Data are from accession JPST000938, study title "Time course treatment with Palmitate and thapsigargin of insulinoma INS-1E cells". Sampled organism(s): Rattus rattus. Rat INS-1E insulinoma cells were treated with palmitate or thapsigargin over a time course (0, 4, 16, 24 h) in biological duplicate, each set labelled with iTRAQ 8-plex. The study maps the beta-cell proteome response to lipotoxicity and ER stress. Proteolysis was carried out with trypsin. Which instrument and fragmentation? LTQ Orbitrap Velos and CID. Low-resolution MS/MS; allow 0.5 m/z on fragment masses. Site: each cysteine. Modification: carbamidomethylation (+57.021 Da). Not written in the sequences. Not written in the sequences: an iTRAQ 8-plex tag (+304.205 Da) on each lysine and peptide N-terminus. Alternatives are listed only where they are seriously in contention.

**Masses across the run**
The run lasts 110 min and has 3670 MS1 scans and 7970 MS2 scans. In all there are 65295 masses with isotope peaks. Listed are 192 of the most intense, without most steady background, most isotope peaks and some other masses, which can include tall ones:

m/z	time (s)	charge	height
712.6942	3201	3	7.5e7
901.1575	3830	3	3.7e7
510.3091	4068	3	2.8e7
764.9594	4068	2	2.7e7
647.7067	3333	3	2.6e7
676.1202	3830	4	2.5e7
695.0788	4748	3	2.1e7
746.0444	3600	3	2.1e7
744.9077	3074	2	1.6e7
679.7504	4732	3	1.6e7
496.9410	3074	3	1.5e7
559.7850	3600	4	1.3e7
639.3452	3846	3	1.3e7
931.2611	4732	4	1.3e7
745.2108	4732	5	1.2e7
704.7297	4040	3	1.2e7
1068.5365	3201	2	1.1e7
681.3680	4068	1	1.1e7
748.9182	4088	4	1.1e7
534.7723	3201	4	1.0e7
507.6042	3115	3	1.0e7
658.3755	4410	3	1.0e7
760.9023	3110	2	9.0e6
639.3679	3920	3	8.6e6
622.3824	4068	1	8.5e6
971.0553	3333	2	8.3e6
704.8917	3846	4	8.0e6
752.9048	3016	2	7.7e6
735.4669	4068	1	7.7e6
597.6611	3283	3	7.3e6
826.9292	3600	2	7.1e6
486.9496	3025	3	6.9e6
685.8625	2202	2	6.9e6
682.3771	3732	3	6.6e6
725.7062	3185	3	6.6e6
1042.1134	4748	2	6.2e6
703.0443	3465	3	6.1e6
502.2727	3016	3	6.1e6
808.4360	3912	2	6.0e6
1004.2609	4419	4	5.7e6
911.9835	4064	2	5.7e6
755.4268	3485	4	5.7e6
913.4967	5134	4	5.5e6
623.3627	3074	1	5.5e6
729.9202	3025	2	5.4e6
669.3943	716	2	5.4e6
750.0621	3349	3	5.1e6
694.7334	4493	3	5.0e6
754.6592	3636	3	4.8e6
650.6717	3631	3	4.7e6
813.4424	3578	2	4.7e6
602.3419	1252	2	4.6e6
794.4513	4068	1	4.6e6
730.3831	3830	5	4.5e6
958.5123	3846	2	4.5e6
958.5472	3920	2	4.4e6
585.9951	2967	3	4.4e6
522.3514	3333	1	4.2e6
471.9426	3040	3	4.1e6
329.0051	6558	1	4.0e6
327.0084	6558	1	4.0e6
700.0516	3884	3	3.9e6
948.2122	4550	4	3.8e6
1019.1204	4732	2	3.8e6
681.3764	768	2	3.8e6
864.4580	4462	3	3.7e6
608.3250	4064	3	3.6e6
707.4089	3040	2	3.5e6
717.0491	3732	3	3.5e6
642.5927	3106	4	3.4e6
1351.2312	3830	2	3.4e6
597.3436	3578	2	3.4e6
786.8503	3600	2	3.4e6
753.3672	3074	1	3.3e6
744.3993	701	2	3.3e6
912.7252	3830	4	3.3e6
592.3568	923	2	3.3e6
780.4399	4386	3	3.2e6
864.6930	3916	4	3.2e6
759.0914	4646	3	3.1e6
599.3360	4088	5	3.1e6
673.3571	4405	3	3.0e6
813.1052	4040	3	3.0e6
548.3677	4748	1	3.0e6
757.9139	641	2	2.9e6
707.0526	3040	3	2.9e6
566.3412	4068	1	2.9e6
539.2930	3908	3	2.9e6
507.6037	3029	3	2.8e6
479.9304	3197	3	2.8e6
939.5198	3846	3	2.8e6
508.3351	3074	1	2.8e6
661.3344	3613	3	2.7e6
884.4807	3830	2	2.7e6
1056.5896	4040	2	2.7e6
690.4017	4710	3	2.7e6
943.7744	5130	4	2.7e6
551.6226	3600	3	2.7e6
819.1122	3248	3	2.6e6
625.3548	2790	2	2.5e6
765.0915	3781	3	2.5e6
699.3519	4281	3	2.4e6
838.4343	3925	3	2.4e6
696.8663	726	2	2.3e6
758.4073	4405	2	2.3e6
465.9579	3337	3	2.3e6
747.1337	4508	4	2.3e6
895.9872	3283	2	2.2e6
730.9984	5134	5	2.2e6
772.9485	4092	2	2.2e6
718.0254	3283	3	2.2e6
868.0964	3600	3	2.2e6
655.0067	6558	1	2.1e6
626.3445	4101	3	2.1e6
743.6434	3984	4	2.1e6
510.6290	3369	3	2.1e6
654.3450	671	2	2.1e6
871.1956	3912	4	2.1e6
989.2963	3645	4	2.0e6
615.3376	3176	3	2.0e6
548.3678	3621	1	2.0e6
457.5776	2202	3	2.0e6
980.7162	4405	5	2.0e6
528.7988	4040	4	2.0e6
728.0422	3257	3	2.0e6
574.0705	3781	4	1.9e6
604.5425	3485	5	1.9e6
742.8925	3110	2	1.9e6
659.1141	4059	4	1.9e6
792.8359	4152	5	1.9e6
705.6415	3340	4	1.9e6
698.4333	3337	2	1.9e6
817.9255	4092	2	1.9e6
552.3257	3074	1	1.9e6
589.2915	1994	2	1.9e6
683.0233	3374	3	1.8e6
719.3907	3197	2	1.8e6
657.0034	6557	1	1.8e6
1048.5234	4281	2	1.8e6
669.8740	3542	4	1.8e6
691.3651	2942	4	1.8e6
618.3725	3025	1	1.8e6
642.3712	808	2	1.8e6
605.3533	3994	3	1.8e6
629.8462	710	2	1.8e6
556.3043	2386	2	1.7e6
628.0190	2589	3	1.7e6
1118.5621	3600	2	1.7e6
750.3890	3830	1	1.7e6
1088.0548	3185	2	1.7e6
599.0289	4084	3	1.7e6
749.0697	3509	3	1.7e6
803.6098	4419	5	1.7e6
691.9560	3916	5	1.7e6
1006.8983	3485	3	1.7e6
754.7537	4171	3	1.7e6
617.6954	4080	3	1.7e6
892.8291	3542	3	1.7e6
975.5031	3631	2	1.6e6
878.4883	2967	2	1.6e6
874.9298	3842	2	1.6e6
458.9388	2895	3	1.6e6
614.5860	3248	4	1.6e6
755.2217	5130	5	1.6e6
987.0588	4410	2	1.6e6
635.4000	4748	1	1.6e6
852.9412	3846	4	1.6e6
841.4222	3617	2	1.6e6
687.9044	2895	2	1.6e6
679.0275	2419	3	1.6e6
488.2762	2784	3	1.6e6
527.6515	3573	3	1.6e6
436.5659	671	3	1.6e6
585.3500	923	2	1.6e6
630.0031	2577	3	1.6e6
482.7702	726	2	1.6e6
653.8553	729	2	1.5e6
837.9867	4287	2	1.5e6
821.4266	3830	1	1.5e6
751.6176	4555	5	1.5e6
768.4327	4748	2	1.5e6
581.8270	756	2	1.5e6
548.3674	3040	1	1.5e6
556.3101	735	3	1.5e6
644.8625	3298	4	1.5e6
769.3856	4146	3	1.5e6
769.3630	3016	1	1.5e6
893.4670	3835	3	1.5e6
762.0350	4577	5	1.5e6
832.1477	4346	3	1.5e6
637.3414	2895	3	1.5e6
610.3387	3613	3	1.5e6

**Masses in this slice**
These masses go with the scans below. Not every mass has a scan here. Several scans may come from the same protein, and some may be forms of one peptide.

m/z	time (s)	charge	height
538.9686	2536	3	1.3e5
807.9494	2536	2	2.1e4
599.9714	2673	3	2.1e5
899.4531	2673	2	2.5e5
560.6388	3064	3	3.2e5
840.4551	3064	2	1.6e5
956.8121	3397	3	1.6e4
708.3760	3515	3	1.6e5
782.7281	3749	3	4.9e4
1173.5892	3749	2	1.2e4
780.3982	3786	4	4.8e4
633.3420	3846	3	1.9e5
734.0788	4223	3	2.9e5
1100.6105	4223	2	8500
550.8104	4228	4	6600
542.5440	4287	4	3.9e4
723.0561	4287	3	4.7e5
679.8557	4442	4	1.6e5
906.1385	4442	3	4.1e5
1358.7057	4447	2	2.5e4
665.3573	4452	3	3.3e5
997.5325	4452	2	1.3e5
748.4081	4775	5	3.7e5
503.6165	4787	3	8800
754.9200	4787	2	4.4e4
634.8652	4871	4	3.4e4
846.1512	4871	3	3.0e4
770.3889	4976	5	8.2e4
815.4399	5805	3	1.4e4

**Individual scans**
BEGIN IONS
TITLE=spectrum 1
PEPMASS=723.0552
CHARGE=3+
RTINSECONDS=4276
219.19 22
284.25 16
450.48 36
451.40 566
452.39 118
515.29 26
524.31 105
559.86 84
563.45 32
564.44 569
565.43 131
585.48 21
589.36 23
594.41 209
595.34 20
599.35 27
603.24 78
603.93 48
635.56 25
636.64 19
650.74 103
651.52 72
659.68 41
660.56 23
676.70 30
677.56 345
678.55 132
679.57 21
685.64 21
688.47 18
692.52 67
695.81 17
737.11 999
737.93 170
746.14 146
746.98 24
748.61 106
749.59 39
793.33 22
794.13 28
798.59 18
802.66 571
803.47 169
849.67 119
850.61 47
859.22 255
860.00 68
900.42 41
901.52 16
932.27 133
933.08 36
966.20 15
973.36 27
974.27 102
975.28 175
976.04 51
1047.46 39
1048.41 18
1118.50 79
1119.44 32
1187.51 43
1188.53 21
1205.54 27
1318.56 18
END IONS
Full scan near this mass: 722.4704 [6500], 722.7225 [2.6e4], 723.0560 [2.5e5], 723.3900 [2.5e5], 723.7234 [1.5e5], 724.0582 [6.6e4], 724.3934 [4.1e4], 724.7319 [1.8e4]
Labelled peaks:
451.40 y1 +K
564.44 y2 +L
677.56 y3 +I
748.61 y4 +A
849.67 y5 +T
599.35 b2 +M[+15.9949]F
900.42 b5 +DGE
1047.46 b6 +M[+15.9949]
524.31 b6++
1118.50 b7 +A
559.86 b7++
1205.54 b8 +S
603.24 b8++
746.14 b11++ +LTA
802.66 b12++ +I
859.22 b13++ +L
1187.51 b8-H2O
594.41 b8-H2O++
650.74 b9-H2O++
737.11 b11-H2O++
565.43 y2 isotope
678.55 y3 isotope
749.59 y4 isotope
850.61 y5 isotope
901.52 b5 isotope
1048.41 b6 isotope
1119.44 b7 isotope
1188.53 b8-H2O isotope
Best candidate: M[+15.9949]FDGEM[+15.9949]ASLTAILK
ID confidence: high, 99%
Not ruled out: none

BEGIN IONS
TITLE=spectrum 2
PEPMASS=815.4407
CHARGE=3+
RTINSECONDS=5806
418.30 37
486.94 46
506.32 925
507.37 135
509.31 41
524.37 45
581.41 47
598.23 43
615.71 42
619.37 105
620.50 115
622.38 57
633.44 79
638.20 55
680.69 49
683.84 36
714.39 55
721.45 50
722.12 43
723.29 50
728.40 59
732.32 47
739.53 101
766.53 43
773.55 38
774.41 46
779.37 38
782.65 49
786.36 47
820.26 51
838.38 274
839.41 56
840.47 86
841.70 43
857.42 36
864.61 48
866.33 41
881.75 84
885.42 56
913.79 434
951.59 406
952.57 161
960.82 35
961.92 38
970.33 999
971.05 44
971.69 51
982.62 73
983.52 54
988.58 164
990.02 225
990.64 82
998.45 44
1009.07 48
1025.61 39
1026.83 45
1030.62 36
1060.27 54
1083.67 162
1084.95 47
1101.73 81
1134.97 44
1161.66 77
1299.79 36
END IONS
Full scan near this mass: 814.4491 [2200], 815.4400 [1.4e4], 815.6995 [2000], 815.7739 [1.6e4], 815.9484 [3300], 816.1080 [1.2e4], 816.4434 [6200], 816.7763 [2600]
Labelled peaks:
782.65 y8
881.75 y9 +V
990.02 b8
970.33 b18++
Best candidate: SSVGVGVVGGLLYAVGGYDGASR
ID confidence: low, 40%
Not ruled out: LYASAFSERYLGM[+15.9949]PSK, very low, 10%

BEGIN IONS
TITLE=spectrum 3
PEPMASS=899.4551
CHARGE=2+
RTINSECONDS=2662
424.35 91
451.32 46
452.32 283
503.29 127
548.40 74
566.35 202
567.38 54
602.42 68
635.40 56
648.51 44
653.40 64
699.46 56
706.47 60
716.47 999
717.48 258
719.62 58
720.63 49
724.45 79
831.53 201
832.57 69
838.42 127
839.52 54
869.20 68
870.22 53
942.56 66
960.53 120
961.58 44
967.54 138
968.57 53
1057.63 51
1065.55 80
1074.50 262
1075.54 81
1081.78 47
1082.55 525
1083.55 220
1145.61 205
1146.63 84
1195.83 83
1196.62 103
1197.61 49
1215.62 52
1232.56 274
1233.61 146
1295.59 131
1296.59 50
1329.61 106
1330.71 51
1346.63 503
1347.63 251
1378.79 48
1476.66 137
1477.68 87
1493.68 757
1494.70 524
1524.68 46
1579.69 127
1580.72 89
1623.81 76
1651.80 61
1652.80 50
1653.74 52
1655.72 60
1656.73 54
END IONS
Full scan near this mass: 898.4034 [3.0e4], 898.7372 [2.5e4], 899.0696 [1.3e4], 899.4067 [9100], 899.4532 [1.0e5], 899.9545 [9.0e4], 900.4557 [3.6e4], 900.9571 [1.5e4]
Labelled peaks:
503.29 y4
602.42 y5 +V
716.47 y6 +N
831.53 y7 +D
960.53 y8 +E
1074.50 y9 +N
1145.61 y10 +A
1232.56 y11 +S
1346.63 y12 +N
452.32 b1 +F
566.35 b2 +N
653.40 b3 +S
724.45 b4 +A
838.42 b5 +N
967.54 b6 +E
1082.55 b7 +D
1196.62 b8 +N
1295.59 b9 +V
1524.68 b11 +TQ
1623.81 b12 +V
699.46 y6-NH3
942.56 y8-H2O
1057.63 y9-NH3
1215.62 y11-NH3
1329.61 y12-NH3
548.40 b2-H2O
635.40 b3-H2O
706.47 b4-H2O
1065.55 b7-NH3
1378.79 b10-H2O
424.35 a1
567.38 b2 isotope
717.48 y6 isotope
832.57 y7 isotope
839.52 b5 isotope
961.58 y8 isotope
968.57 b6 isotope
1075.54 y9 isotope
1083.55 b7 isotope
1146.63 y10 isotope
1197.61 b8 isotope
1233.61 y11 isotope
1296.59 b9 isotope
1330.71 y12-NH3 isotope
1347.63 y12 isotope
Best candidate: FNSANEDNVTQVR
ID confidence: high, 99%
Not ruled out: none

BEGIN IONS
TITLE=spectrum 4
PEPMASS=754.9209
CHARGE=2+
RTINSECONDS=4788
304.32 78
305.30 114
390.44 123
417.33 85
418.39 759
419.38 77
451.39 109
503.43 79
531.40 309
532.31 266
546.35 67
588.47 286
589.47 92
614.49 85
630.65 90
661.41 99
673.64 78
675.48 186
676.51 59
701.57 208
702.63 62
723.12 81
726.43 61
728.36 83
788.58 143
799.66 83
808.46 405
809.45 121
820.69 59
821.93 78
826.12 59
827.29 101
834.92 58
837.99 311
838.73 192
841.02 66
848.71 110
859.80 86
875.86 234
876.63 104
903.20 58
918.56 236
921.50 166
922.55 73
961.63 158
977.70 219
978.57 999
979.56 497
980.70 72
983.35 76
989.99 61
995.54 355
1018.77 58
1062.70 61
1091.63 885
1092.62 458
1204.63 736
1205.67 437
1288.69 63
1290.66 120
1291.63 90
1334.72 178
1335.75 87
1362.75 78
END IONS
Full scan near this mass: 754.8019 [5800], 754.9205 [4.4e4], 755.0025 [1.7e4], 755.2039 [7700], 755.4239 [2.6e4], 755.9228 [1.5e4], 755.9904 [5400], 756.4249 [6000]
Labelled peaks:
532.31 y4
661.41 y5 +E
808.46 y6 +F
921.50 y7 +I
978.57 y8 +G
1091.63 y9 +L
546.35 y9++
418.39 b1 +L
531.40 b2 +L
588.47 b3 +G
701.57 b4 +I
848.71 b5 +F
977.70 b6 +E
1334.72 b9 +NQD
390.44 a1
503.43 a2
673.64 a4
820.69 a5
419.38 b1 isotope
589.47 b3 isotope
702.63 b4 isotope
809.45 y6 isotope
922.55 y7 isotope
979.56 y8 isotope
1092.62 y9 isotope
1335.75 b9 isotope
Best candidate: LLGIFENQDR
ID confidence: high, 99%
Not ruled out: none

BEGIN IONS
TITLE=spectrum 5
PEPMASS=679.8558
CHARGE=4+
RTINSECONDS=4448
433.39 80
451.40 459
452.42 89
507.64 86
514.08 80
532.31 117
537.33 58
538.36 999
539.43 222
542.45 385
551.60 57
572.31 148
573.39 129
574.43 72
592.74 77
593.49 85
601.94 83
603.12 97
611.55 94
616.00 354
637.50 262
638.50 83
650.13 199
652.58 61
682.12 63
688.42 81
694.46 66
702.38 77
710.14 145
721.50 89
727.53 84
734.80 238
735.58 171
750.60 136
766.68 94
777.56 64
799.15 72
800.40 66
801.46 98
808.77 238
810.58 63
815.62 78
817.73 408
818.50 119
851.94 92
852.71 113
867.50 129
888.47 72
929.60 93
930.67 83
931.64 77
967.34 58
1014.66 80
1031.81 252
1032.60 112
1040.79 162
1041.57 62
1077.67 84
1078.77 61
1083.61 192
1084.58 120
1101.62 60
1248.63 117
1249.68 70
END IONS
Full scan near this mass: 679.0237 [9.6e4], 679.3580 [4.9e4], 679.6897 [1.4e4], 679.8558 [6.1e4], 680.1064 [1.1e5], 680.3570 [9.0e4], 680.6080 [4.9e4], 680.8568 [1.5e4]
Labelled peaks:
451.40 y1 +K
538.36 y2 +S
637.50 y3 +V
929.60 y5 +YE
1083.61 y7 +GP
542.45 y7++
592.74 y8++ +T
650.13 y9++ +N
734.80 y11++ +IG
851.94 y13++ +SF
532.31 b2 +QV
810.58 b4 +YD
867.50 b5 +G
1014.66 b6 +F
1101.62 b7 +S
1248.63 b8 +F
710.14 b10++ +IG
817.73 b12++ +NT
1040.79 b16++
433.39 b1 or y1-H2O
452.42 y1 isotope
539.43 y2 isotope
638.50 y3 isotope
1249.68 b8 isotope
Best candidate: QVYDGFSFIGNTGPYEVSK
ID confidence: high, 99%
Not ruled out: none

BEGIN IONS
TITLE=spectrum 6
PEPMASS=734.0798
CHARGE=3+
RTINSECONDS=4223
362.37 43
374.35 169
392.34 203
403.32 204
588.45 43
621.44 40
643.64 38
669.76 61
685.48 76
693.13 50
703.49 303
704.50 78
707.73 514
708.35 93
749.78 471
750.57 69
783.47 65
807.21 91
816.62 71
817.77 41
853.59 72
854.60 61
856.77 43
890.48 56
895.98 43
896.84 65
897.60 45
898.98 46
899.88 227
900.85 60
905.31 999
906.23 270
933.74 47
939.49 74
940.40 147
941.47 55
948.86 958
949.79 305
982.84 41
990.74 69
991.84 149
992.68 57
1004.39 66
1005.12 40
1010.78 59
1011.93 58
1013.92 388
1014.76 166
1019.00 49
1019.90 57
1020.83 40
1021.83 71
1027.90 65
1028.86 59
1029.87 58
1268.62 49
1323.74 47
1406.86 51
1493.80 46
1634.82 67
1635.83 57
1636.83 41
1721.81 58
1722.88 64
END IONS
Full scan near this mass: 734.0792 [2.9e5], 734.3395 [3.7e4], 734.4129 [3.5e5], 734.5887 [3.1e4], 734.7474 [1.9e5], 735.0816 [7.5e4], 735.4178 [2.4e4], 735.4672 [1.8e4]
Labelled peaks:
403.32 y3 +LDR
643.64 y12++
693.13 y13++ +V
749.78 y14++ +I
807.21 y15++ +D
856.77 y16++ +V
905.31 y17++ +P
392.34 b1 +S
588.45 b3 +PV
703.49 b4 +D
816.62 b5 +I
899.88 b15++
1013.92 b17++ +LD
853.59 y7-NH3
939.49 y8-H2O
940.40 y8-NH3
685.48 b4-H2O
704.50 b4 isotope
817.77 b5 isotope
941.47 y8-NH3 isotope
Best candidate: SPVDIVTGGISPVRDLDR
ID confidence: fairly high, 90%
Not ruled out: none

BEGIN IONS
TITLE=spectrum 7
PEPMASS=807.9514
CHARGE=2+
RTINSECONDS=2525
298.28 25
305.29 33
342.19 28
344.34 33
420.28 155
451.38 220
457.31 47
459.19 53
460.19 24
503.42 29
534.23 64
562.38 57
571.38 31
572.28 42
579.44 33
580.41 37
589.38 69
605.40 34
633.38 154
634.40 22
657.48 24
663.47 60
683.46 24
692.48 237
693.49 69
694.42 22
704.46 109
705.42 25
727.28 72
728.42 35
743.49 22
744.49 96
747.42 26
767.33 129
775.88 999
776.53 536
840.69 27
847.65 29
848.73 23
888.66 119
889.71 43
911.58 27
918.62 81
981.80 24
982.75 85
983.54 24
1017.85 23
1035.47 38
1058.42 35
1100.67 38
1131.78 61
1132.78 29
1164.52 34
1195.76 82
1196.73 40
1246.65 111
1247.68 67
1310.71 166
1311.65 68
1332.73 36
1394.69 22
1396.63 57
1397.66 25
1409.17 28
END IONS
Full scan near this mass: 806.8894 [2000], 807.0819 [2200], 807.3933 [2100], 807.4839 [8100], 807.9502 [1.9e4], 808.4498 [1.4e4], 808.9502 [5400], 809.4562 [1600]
Labelled peaks:
451.38 y1 +K
580.41 y2 +E
727.28 y3 +M[+15.9949]
840.69 y4 +L
911.58 y5 +A
982.75 y6 +A
1195.76 y8 +NV
420.28 b1 +D
534.23 b2 +N
633.38 b3 +V
704.46 b4 +A
888.66 b6 +AL
1035.47 b7 +M[+15.9949]
1164.52 b8 +E
562.38 y2-H2O
605.40 a3
634.40 b3 isotope
705.42 b4 isotope
728.42 y3 isotope
889.71 b6 isotope
1196.73 y8 isotope
Best candidate: DNVAALM[+15.9949]EK
ID confidence: high, 99%
Not ruled out: none

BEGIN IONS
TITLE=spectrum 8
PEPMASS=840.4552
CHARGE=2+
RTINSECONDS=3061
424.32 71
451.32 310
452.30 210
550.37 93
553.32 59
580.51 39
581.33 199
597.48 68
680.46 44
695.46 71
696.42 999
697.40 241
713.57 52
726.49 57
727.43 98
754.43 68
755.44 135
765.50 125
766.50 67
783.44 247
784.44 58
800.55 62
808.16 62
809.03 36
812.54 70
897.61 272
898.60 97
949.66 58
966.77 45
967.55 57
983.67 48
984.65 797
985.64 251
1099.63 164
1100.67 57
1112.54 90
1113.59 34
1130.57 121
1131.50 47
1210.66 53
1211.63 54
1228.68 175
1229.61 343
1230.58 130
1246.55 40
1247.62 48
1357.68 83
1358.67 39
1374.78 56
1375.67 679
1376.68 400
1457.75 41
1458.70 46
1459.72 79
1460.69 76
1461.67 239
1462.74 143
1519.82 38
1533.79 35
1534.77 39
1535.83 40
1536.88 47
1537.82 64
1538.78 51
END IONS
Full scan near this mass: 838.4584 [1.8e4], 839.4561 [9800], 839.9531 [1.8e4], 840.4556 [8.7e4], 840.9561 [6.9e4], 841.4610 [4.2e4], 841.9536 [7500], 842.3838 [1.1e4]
Labelled peaks:
451.32 y1 +K
550.37 y2 +V
713.57 y3 +Y
800.55 y4 +S
897.61 y5 +P
984.65 y6 +S
1099.63 y7 +D
1228.68 y8 +E
452.30 b1 +F
581.33 b2 +E
696.42 b3 +D
783.44 b4 +S
1130.57 b7 +PSY
1229.61 b8 +V
695.46 y3-H2O
1210.66 y8-H2O
765.50 b4-H2O
1112.54 b7-H2O
424.32 a1
553.32 a2
755.44 a4
697.40 b3 isotope
766.50 b4-H2O isotope
784.44 b4 isotope
898.60 y5 isotope
985.64 y6 isotope
1100.67 y7 isotope
1131.50 b7 isotope
1230.58 b8 isotope
Best candidate: FEDSPSYVK
ID confidence: high, 99%
Not ruled out: none

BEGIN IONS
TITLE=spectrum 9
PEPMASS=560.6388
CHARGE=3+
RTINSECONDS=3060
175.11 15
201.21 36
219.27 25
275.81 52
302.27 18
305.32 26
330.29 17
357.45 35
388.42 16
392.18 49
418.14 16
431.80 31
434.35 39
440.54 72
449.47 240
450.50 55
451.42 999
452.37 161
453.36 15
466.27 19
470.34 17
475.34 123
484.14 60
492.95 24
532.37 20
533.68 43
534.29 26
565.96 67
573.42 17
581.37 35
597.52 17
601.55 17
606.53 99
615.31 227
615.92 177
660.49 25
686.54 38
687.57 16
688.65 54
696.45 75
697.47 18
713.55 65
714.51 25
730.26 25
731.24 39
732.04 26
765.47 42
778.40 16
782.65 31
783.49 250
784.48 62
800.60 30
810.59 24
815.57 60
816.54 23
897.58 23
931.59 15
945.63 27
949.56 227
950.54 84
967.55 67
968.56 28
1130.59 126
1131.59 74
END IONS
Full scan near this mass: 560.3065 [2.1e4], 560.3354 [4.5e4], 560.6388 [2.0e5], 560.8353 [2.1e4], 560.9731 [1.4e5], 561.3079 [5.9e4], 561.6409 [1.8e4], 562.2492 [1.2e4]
The same neutral mass as scan 8, in a different charge state and at about the same time. Recurring here: that scan's b2, b3, b4, b7, y1, y3, y4 and y5.
Labelled peaks:
451.42 y1 +K
275.81 y2++ +V
713.55 y3 +Y
357.45 y3++
800.60 y4 +S
897.58 y5 +P
449.47 y5++
492.95 y6++ +S
581.37 b2 +FE
696.45 b3 +D
783.49 b4 +S
967.55 b6 +PS
1130.59 b7 +Y
565.96 b7++
434.35 y1-NH3
765.47 b4-H2O
431.80 b5-H2O++
949.56 b6-H2O
475.34 b6-H2O++
606.53 b8-H2O++ or y8-NH3++
615.31 b8++ or y8++
697.47 b3 isotope
714.51 y3 isotope
784.48 b4 isotope
950.54 b6-H2O isotope
968.56 b6 isotope
1131.59 b7 isotope
Best candidate: FEDSPSYVK
ID confidence: high, 99%
Not ruled out: none

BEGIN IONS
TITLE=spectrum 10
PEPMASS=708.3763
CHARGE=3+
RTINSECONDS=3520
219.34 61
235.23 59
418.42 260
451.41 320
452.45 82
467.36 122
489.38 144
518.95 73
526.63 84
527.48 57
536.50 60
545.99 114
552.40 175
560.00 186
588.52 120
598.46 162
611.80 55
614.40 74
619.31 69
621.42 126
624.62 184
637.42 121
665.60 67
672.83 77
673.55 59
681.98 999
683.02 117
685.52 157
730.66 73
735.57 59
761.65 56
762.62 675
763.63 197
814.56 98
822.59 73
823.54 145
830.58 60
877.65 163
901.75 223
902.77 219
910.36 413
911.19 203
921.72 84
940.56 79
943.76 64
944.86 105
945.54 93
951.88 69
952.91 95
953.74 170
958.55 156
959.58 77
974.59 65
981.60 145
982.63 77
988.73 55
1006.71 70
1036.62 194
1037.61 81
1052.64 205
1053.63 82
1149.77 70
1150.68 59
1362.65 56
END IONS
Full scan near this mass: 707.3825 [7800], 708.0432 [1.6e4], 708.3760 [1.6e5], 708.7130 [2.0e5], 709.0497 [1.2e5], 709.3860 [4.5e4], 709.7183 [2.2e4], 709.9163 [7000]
Labelled peaks:
451.41 y7++
958.55 y8 +G
637.42 y11++ +DAE
418.42 b1 +L
1036.62 b7
611.80 b9++ +EG
685.52 b10++ +F
910.36 b14++
940.56 y8-H2O
822.59 a5
901.75 y7 or b14-H2O++
959.58 y8 isotope
1037.61 b7 isotope
Best candidate: LGFEVDAEGFITHVER
ID confidence: low, 60%
Not ruled out: none

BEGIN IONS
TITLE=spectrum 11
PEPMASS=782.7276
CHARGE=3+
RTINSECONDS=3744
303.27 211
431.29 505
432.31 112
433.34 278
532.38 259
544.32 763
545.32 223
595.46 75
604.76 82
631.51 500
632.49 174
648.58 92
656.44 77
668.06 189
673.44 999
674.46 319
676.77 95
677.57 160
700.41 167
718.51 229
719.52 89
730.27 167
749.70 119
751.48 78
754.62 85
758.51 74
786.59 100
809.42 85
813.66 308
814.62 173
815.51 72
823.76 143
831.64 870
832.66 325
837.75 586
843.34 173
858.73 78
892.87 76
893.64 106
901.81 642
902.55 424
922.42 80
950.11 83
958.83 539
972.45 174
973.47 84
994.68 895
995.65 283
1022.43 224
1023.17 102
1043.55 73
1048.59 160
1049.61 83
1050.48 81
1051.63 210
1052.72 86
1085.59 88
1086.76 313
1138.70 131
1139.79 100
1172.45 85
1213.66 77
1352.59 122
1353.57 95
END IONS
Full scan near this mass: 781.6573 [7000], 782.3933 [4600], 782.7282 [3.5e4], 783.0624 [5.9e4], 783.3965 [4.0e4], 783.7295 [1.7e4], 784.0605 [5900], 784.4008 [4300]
Labelled peaks:
303.27 y2 +QR
431.29 y3 +Q
544.32 y4 +L
673.44 y5 +E
786.59 y6 +I
1048.59 y8 +M[+15.9949]D
604.76 y9++ +C
648.58 y10++ +S
1352.59 y11 +G
676.77 y11++
758.51 y12++ +Y
858.73 y14++ +SI
433.34 b1 +Q
532.38 b2 +V
631.51 b3 +V
718.51 b4 +S
831.64 b5 +I
994.68 b6 +Y
1051.63 b7 +G
1138.70 b8 +S
837.75 b12++
901.81 b13++ +E
958.83 b14++ +L
1022.43 b15++ +Q
1086.76 b16++ +Q
656.44 y5-NH3
668.06 y11-H2O++
700.41 b4-H2O
813.66 b5-H2O
892.87 b13-H2O++
432.31 y3 isotope
545.32 y4 isotope
632.49 b3 isotope
674.46 y5 isotope
719.52 b4 isotope
814.62 b5-H2O isotope
832.66 b5 isotope
995.65 b6 isotope
1049.61 y8 isotope
1052.72 b7 isotope
1139.79 b8 isotope
1353.57 y11 isotope
Best candidate: QVVSIYGSCM[+15.9949]DIELQQR
ID confidence: high, 99%
Not ruled out: none

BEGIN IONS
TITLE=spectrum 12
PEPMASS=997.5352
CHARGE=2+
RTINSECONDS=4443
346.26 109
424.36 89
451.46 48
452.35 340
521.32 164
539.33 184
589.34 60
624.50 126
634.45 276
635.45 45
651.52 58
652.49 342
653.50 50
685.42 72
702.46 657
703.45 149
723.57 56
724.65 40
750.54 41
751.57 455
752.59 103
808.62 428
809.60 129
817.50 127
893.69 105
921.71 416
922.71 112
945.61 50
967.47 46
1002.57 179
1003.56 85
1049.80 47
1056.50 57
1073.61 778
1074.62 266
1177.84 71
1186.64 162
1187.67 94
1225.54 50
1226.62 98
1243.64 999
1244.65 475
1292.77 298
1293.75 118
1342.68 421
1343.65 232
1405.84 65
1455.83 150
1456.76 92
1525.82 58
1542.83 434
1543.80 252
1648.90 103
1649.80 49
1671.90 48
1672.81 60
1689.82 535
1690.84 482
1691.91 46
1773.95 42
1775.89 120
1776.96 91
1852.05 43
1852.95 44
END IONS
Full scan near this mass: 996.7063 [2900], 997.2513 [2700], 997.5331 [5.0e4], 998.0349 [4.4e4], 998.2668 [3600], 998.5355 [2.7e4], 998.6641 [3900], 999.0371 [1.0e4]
Labelled peaks:
346.26 y3 +GNR
589.34 y5 +NE
702.46 y6 +L
817.50 y7 +D
945.61 y8 +Q
1002.57 y9 +G
1073.61 y10 +A
1186.64 y11 +I
1243.64 y12 +G
1342.68 y13 +V
1455.83 y14 +L
1542.83 y15 +S
452.35 b1 +F
539.33 b2 +S
652.49 b3 +L
751.57 b4 +V
808.62 b5 +G
921.71 b6 +I
1049.80 b8 +AG
1177.84 b9 +Q
1292.77 b10 +D
1405.84 b11 +L
1648.90 b13 +NE
685.42 y6-NH3
1056.50 y10-NH3
1225.54 y12-H2O
1226.62 y12-NH3
1525.82 y15-NH3
521.32 b2-H2O
634.45 b3-H2O
424.36 a1
624.50 a3
723.57 a4
893.69 a6
653.50 b3 isotope
703.45 y6 isotope
752.59 b4 isotope
809.60 b5 isotope
922.71 b6 isotope
1003.56 y9 isotope
1074.62 y10 isotope
1187.67 y11 isotope
1244.65 y12 isotope
1293.75 b10 isotope
1343.65 y13 isotope
1456.76 y14 isotope
1543.80 y15 isotope
1649.80 b13 isotope
Best candidate: FSLVGIAGQDLNEGNR
ID confidence: high, 99%
Not ruled out: none

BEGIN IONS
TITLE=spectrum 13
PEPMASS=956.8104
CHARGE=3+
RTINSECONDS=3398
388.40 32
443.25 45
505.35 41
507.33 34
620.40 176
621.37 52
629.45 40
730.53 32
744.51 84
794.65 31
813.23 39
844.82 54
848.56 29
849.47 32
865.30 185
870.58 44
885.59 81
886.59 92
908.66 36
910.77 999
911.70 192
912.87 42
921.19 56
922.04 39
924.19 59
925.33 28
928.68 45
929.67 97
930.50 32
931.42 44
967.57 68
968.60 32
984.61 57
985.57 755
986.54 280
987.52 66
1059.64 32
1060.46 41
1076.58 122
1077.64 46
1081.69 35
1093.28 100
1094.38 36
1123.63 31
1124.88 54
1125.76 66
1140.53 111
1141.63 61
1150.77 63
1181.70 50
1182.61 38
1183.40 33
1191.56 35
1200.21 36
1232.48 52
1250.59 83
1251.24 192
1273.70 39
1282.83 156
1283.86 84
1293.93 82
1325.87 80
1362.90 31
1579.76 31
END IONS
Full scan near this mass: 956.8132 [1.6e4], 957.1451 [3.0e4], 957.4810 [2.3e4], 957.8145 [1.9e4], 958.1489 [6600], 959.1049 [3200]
Labelled peaks:
507.33 y4
1140.53 y9
1081.69 y15++
505.35 b2 +TV
620.40 b3 +D
870.58 b5 +SY
985.57 b6 +D
865.30 b10++
744.51 y16-H2O+++
967.57 b6-H2O
621.37 b3 isotope
968.60 b6-H2O isotope
986.54 b6 isotope
1141.63 y9 isotope
Best candidate: TVDSYDPVKDQW[+31.9898]TSVANM[+15.9949]R
ID confidence: fairly high, 85%
Not ruled out: none

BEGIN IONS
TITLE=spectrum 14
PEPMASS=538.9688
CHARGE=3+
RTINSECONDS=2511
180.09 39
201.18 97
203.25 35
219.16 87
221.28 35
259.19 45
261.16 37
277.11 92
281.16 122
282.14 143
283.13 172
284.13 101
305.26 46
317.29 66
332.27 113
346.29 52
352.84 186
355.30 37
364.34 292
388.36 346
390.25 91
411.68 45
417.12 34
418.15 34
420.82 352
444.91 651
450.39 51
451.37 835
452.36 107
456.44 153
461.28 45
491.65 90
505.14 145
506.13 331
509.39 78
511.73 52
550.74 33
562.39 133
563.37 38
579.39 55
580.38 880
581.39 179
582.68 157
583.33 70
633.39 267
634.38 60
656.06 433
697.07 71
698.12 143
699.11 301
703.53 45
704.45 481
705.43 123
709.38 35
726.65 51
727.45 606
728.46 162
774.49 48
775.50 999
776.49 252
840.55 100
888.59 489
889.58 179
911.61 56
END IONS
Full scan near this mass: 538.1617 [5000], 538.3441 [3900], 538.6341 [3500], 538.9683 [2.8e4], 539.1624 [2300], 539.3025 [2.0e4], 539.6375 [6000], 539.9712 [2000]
Same neutral mass as scan 7, in a different charge state and at about the same time. Recurring here: scan 7's b3, b4, b6, y1, y2, y3, y4 and y5.
Labelled peaks:
451.37 y1 +K
580.38 y2 +E
727.45 y3 +M[+15.9949]
364.34 y3++
840.55 y4 +L
420.82 y4++
911.61 y5 +A
456.44 y5++
491.65 y6++ +A
633.39 b3 +DNV
704.45 b4 +A
352.84 b4++
775.50 b5 +A
388.36 b5++
888.59 b6 +L
444.91 b6++
562.39 y2-H2O
709.38 y3-H2O
509.39 b7-H2O++
452.36 y1 isotope
581.39 y2 isotope
634.38 b3 isotope
705.43 b4 isotope
728.46 y3 isotope
776.49 b5 isotope
889.58 b6 isotope
Best candidate: DNVAALM[+15.9949]EK
ID confidence: high, 99%
Not ruled out: none

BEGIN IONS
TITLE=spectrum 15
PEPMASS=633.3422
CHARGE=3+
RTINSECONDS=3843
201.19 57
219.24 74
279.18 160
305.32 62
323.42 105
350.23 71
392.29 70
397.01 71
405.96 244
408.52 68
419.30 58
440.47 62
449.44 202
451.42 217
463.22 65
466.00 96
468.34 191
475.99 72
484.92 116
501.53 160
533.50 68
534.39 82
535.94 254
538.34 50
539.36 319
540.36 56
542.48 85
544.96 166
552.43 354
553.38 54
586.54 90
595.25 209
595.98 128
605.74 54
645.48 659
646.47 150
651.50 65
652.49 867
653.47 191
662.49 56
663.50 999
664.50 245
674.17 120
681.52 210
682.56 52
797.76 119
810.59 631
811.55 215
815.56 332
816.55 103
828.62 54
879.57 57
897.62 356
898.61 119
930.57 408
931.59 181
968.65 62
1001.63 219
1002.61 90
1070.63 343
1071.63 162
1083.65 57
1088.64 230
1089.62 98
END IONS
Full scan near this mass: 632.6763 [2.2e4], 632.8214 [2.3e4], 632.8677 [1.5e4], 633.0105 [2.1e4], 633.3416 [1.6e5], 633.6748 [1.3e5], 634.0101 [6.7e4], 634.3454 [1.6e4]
Labelled peaks: no ion series assigned
Best candidate: no reliable match

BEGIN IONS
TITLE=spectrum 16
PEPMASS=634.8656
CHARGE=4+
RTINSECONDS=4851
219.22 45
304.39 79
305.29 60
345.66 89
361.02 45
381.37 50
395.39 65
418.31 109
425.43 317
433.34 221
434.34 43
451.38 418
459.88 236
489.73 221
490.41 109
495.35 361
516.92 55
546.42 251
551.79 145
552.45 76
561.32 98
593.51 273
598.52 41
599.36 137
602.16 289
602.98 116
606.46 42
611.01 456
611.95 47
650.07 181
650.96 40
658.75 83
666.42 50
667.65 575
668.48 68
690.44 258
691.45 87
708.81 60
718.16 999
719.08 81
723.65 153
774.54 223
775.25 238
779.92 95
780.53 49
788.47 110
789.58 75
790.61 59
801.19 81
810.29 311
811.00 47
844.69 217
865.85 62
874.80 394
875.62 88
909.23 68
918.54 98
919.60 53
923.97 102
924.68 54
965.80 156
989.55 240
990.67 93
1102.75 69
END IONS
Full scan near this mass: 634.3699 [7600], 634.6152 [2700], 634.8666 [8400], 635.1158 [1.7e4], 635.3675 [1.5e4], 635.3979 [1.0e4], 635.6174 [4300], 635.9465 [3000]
Labelled peaks:
304.39 y2++ +KR
361.02 y3++ +L
425.43 y4++ +E
546.42 y6++ +LE
611.01 y7++ +E
667.65 y8++ +L
718.16 y9++ +T
774.54 y10++ +I
516.92 y10+++
810.29 y11++ +A
874.80 y12++ +E
923.97 y13++ +V
433.34 b1 +Q
561.32 b2 +Q
690.44 b3 +E
918.54 b5 +VE
989.55 b6 +A
495.35 b6++
1102.75 b7 +I
723.65 b10++ +TLE
779.92 b11++ +L
844.69 b12++ +E
909.23 b13++ +E
965.80 b14++ +L
801.19 y11-H2O++
593.51 b8-H2O++
650.07 b9-H2O++
434.34 b1 isotope
691.45 b3 isotope
919.60 b5 isotope
990.67 b6 isotope
Best candidate: QQEVEAITLELEELKR
ID confidence: high, 99%
Not ruled out: none

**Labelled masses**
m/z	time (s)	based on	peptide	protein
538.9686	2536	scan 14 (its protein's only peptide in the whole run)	DNVAALM[+15.9949]EK	Vrk1 (rests on one peptide)
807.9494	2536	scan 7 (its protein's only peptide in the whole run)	DNVAALM[+15.9949]EK	Vrk1 (rests on one peptide)
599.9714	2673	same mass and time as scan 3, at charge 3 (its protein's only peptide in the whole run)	FNSANEDNVTQVR	Cat (rests on one peptide)
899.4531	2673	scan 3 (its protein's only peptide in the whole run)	FNSANEDNVTQVR	Cat (rests on one peptide)
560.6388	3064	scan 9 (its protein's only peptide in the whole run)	FEDSPSYVK	Smarca5 (rests on one peptide)
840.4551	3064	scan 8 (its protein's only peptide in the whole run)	FEDSPSYVK	Smarca5 (rests on one peptide)
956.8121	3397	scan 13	TVDSYDPVKDQW[+31.9898]TSVANM[+15.9949]R	Klhl2
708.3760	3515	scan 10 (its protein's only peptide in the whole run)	LGFEVDAEGFITHVER (uncertain)	Sipa1, if the peptide is right (rests on one peptide)
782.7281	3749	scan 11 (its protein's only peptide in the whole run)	QVVSIYGSCM[+15.9949]DIELQQR	Ap1g2 (rests on one peptide)
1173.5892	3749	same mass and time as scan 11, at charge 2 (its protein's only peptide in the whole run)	QVVSIYGSCM[+15.9949]DIELQQR	Ap1g2 (rests on one peptide)
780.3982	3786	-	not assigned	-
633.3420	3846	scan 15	not assigned	-
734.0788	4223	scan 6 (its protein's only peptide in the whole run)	SPVDIVTGGISPVRDLDR	Lrba (rests on one peptide)
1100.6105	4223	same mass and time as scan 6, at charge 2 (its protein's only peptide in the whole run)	SPVDIVTGGISPVRDLDR	Lrba (rests on one peptide)
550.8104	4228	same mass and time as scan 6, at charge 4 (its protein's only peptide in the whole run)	SPVDIVTGGISPVRDLDR	Lrba (rests on one peptide)
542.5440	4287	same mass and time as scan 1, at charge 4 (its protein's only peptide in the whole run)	M[+15.9949]FDGEM[+15.9949]ASLTAILK	Fn3krp (rests on one peptide)
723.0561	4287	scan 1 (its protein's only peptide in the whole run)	M[+15.9949]FDGEM[+15.9949]ASLTAILK	Fn3krp (rests on one peptide)
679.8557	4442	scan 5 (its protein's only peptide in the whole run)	QVYDGFSFIGNTGPYEVSK	Tsnax (rests on one peptide)
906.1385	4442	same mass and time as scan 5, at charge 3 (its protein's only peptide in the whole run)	QVYDGFSFIGNTGPYEVSK	Tsnax (rests on one peptide)
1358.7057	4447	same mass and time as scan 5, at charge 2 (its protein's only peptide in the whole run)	QVYDGFSFIGNTGPYEVSK	Tsnax (rests on one peptide)
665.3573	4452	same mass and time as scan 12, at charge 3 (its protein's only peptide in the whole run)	FSLVGIAGQDLNEGNR	Lcp1 (rests on one peptide)
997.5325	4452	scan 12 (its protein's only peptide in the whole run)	FSLVGIAGQDLNEGNR	Lcp1 (rests on one peptide)
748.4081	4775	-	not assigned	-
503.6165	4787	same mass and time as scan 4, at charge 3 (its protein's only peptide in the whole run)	LLGIFENQDR	Nudt4 (rests on one peptide)
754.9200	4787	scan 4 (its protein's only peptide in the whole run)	LLGIFENQDR	Nudt4 (rests on one peptide)
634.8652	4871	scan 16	QQEVEAITLELEELKR	Smc2
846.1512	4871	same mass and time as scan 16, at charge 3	QQEVEAITLELEELKR	Smc2
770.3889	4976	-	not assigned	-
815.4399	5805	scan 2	SSVGVGVVGGLLYAVGGYDGASR (only a guess)	Klhl2, if the peptide is right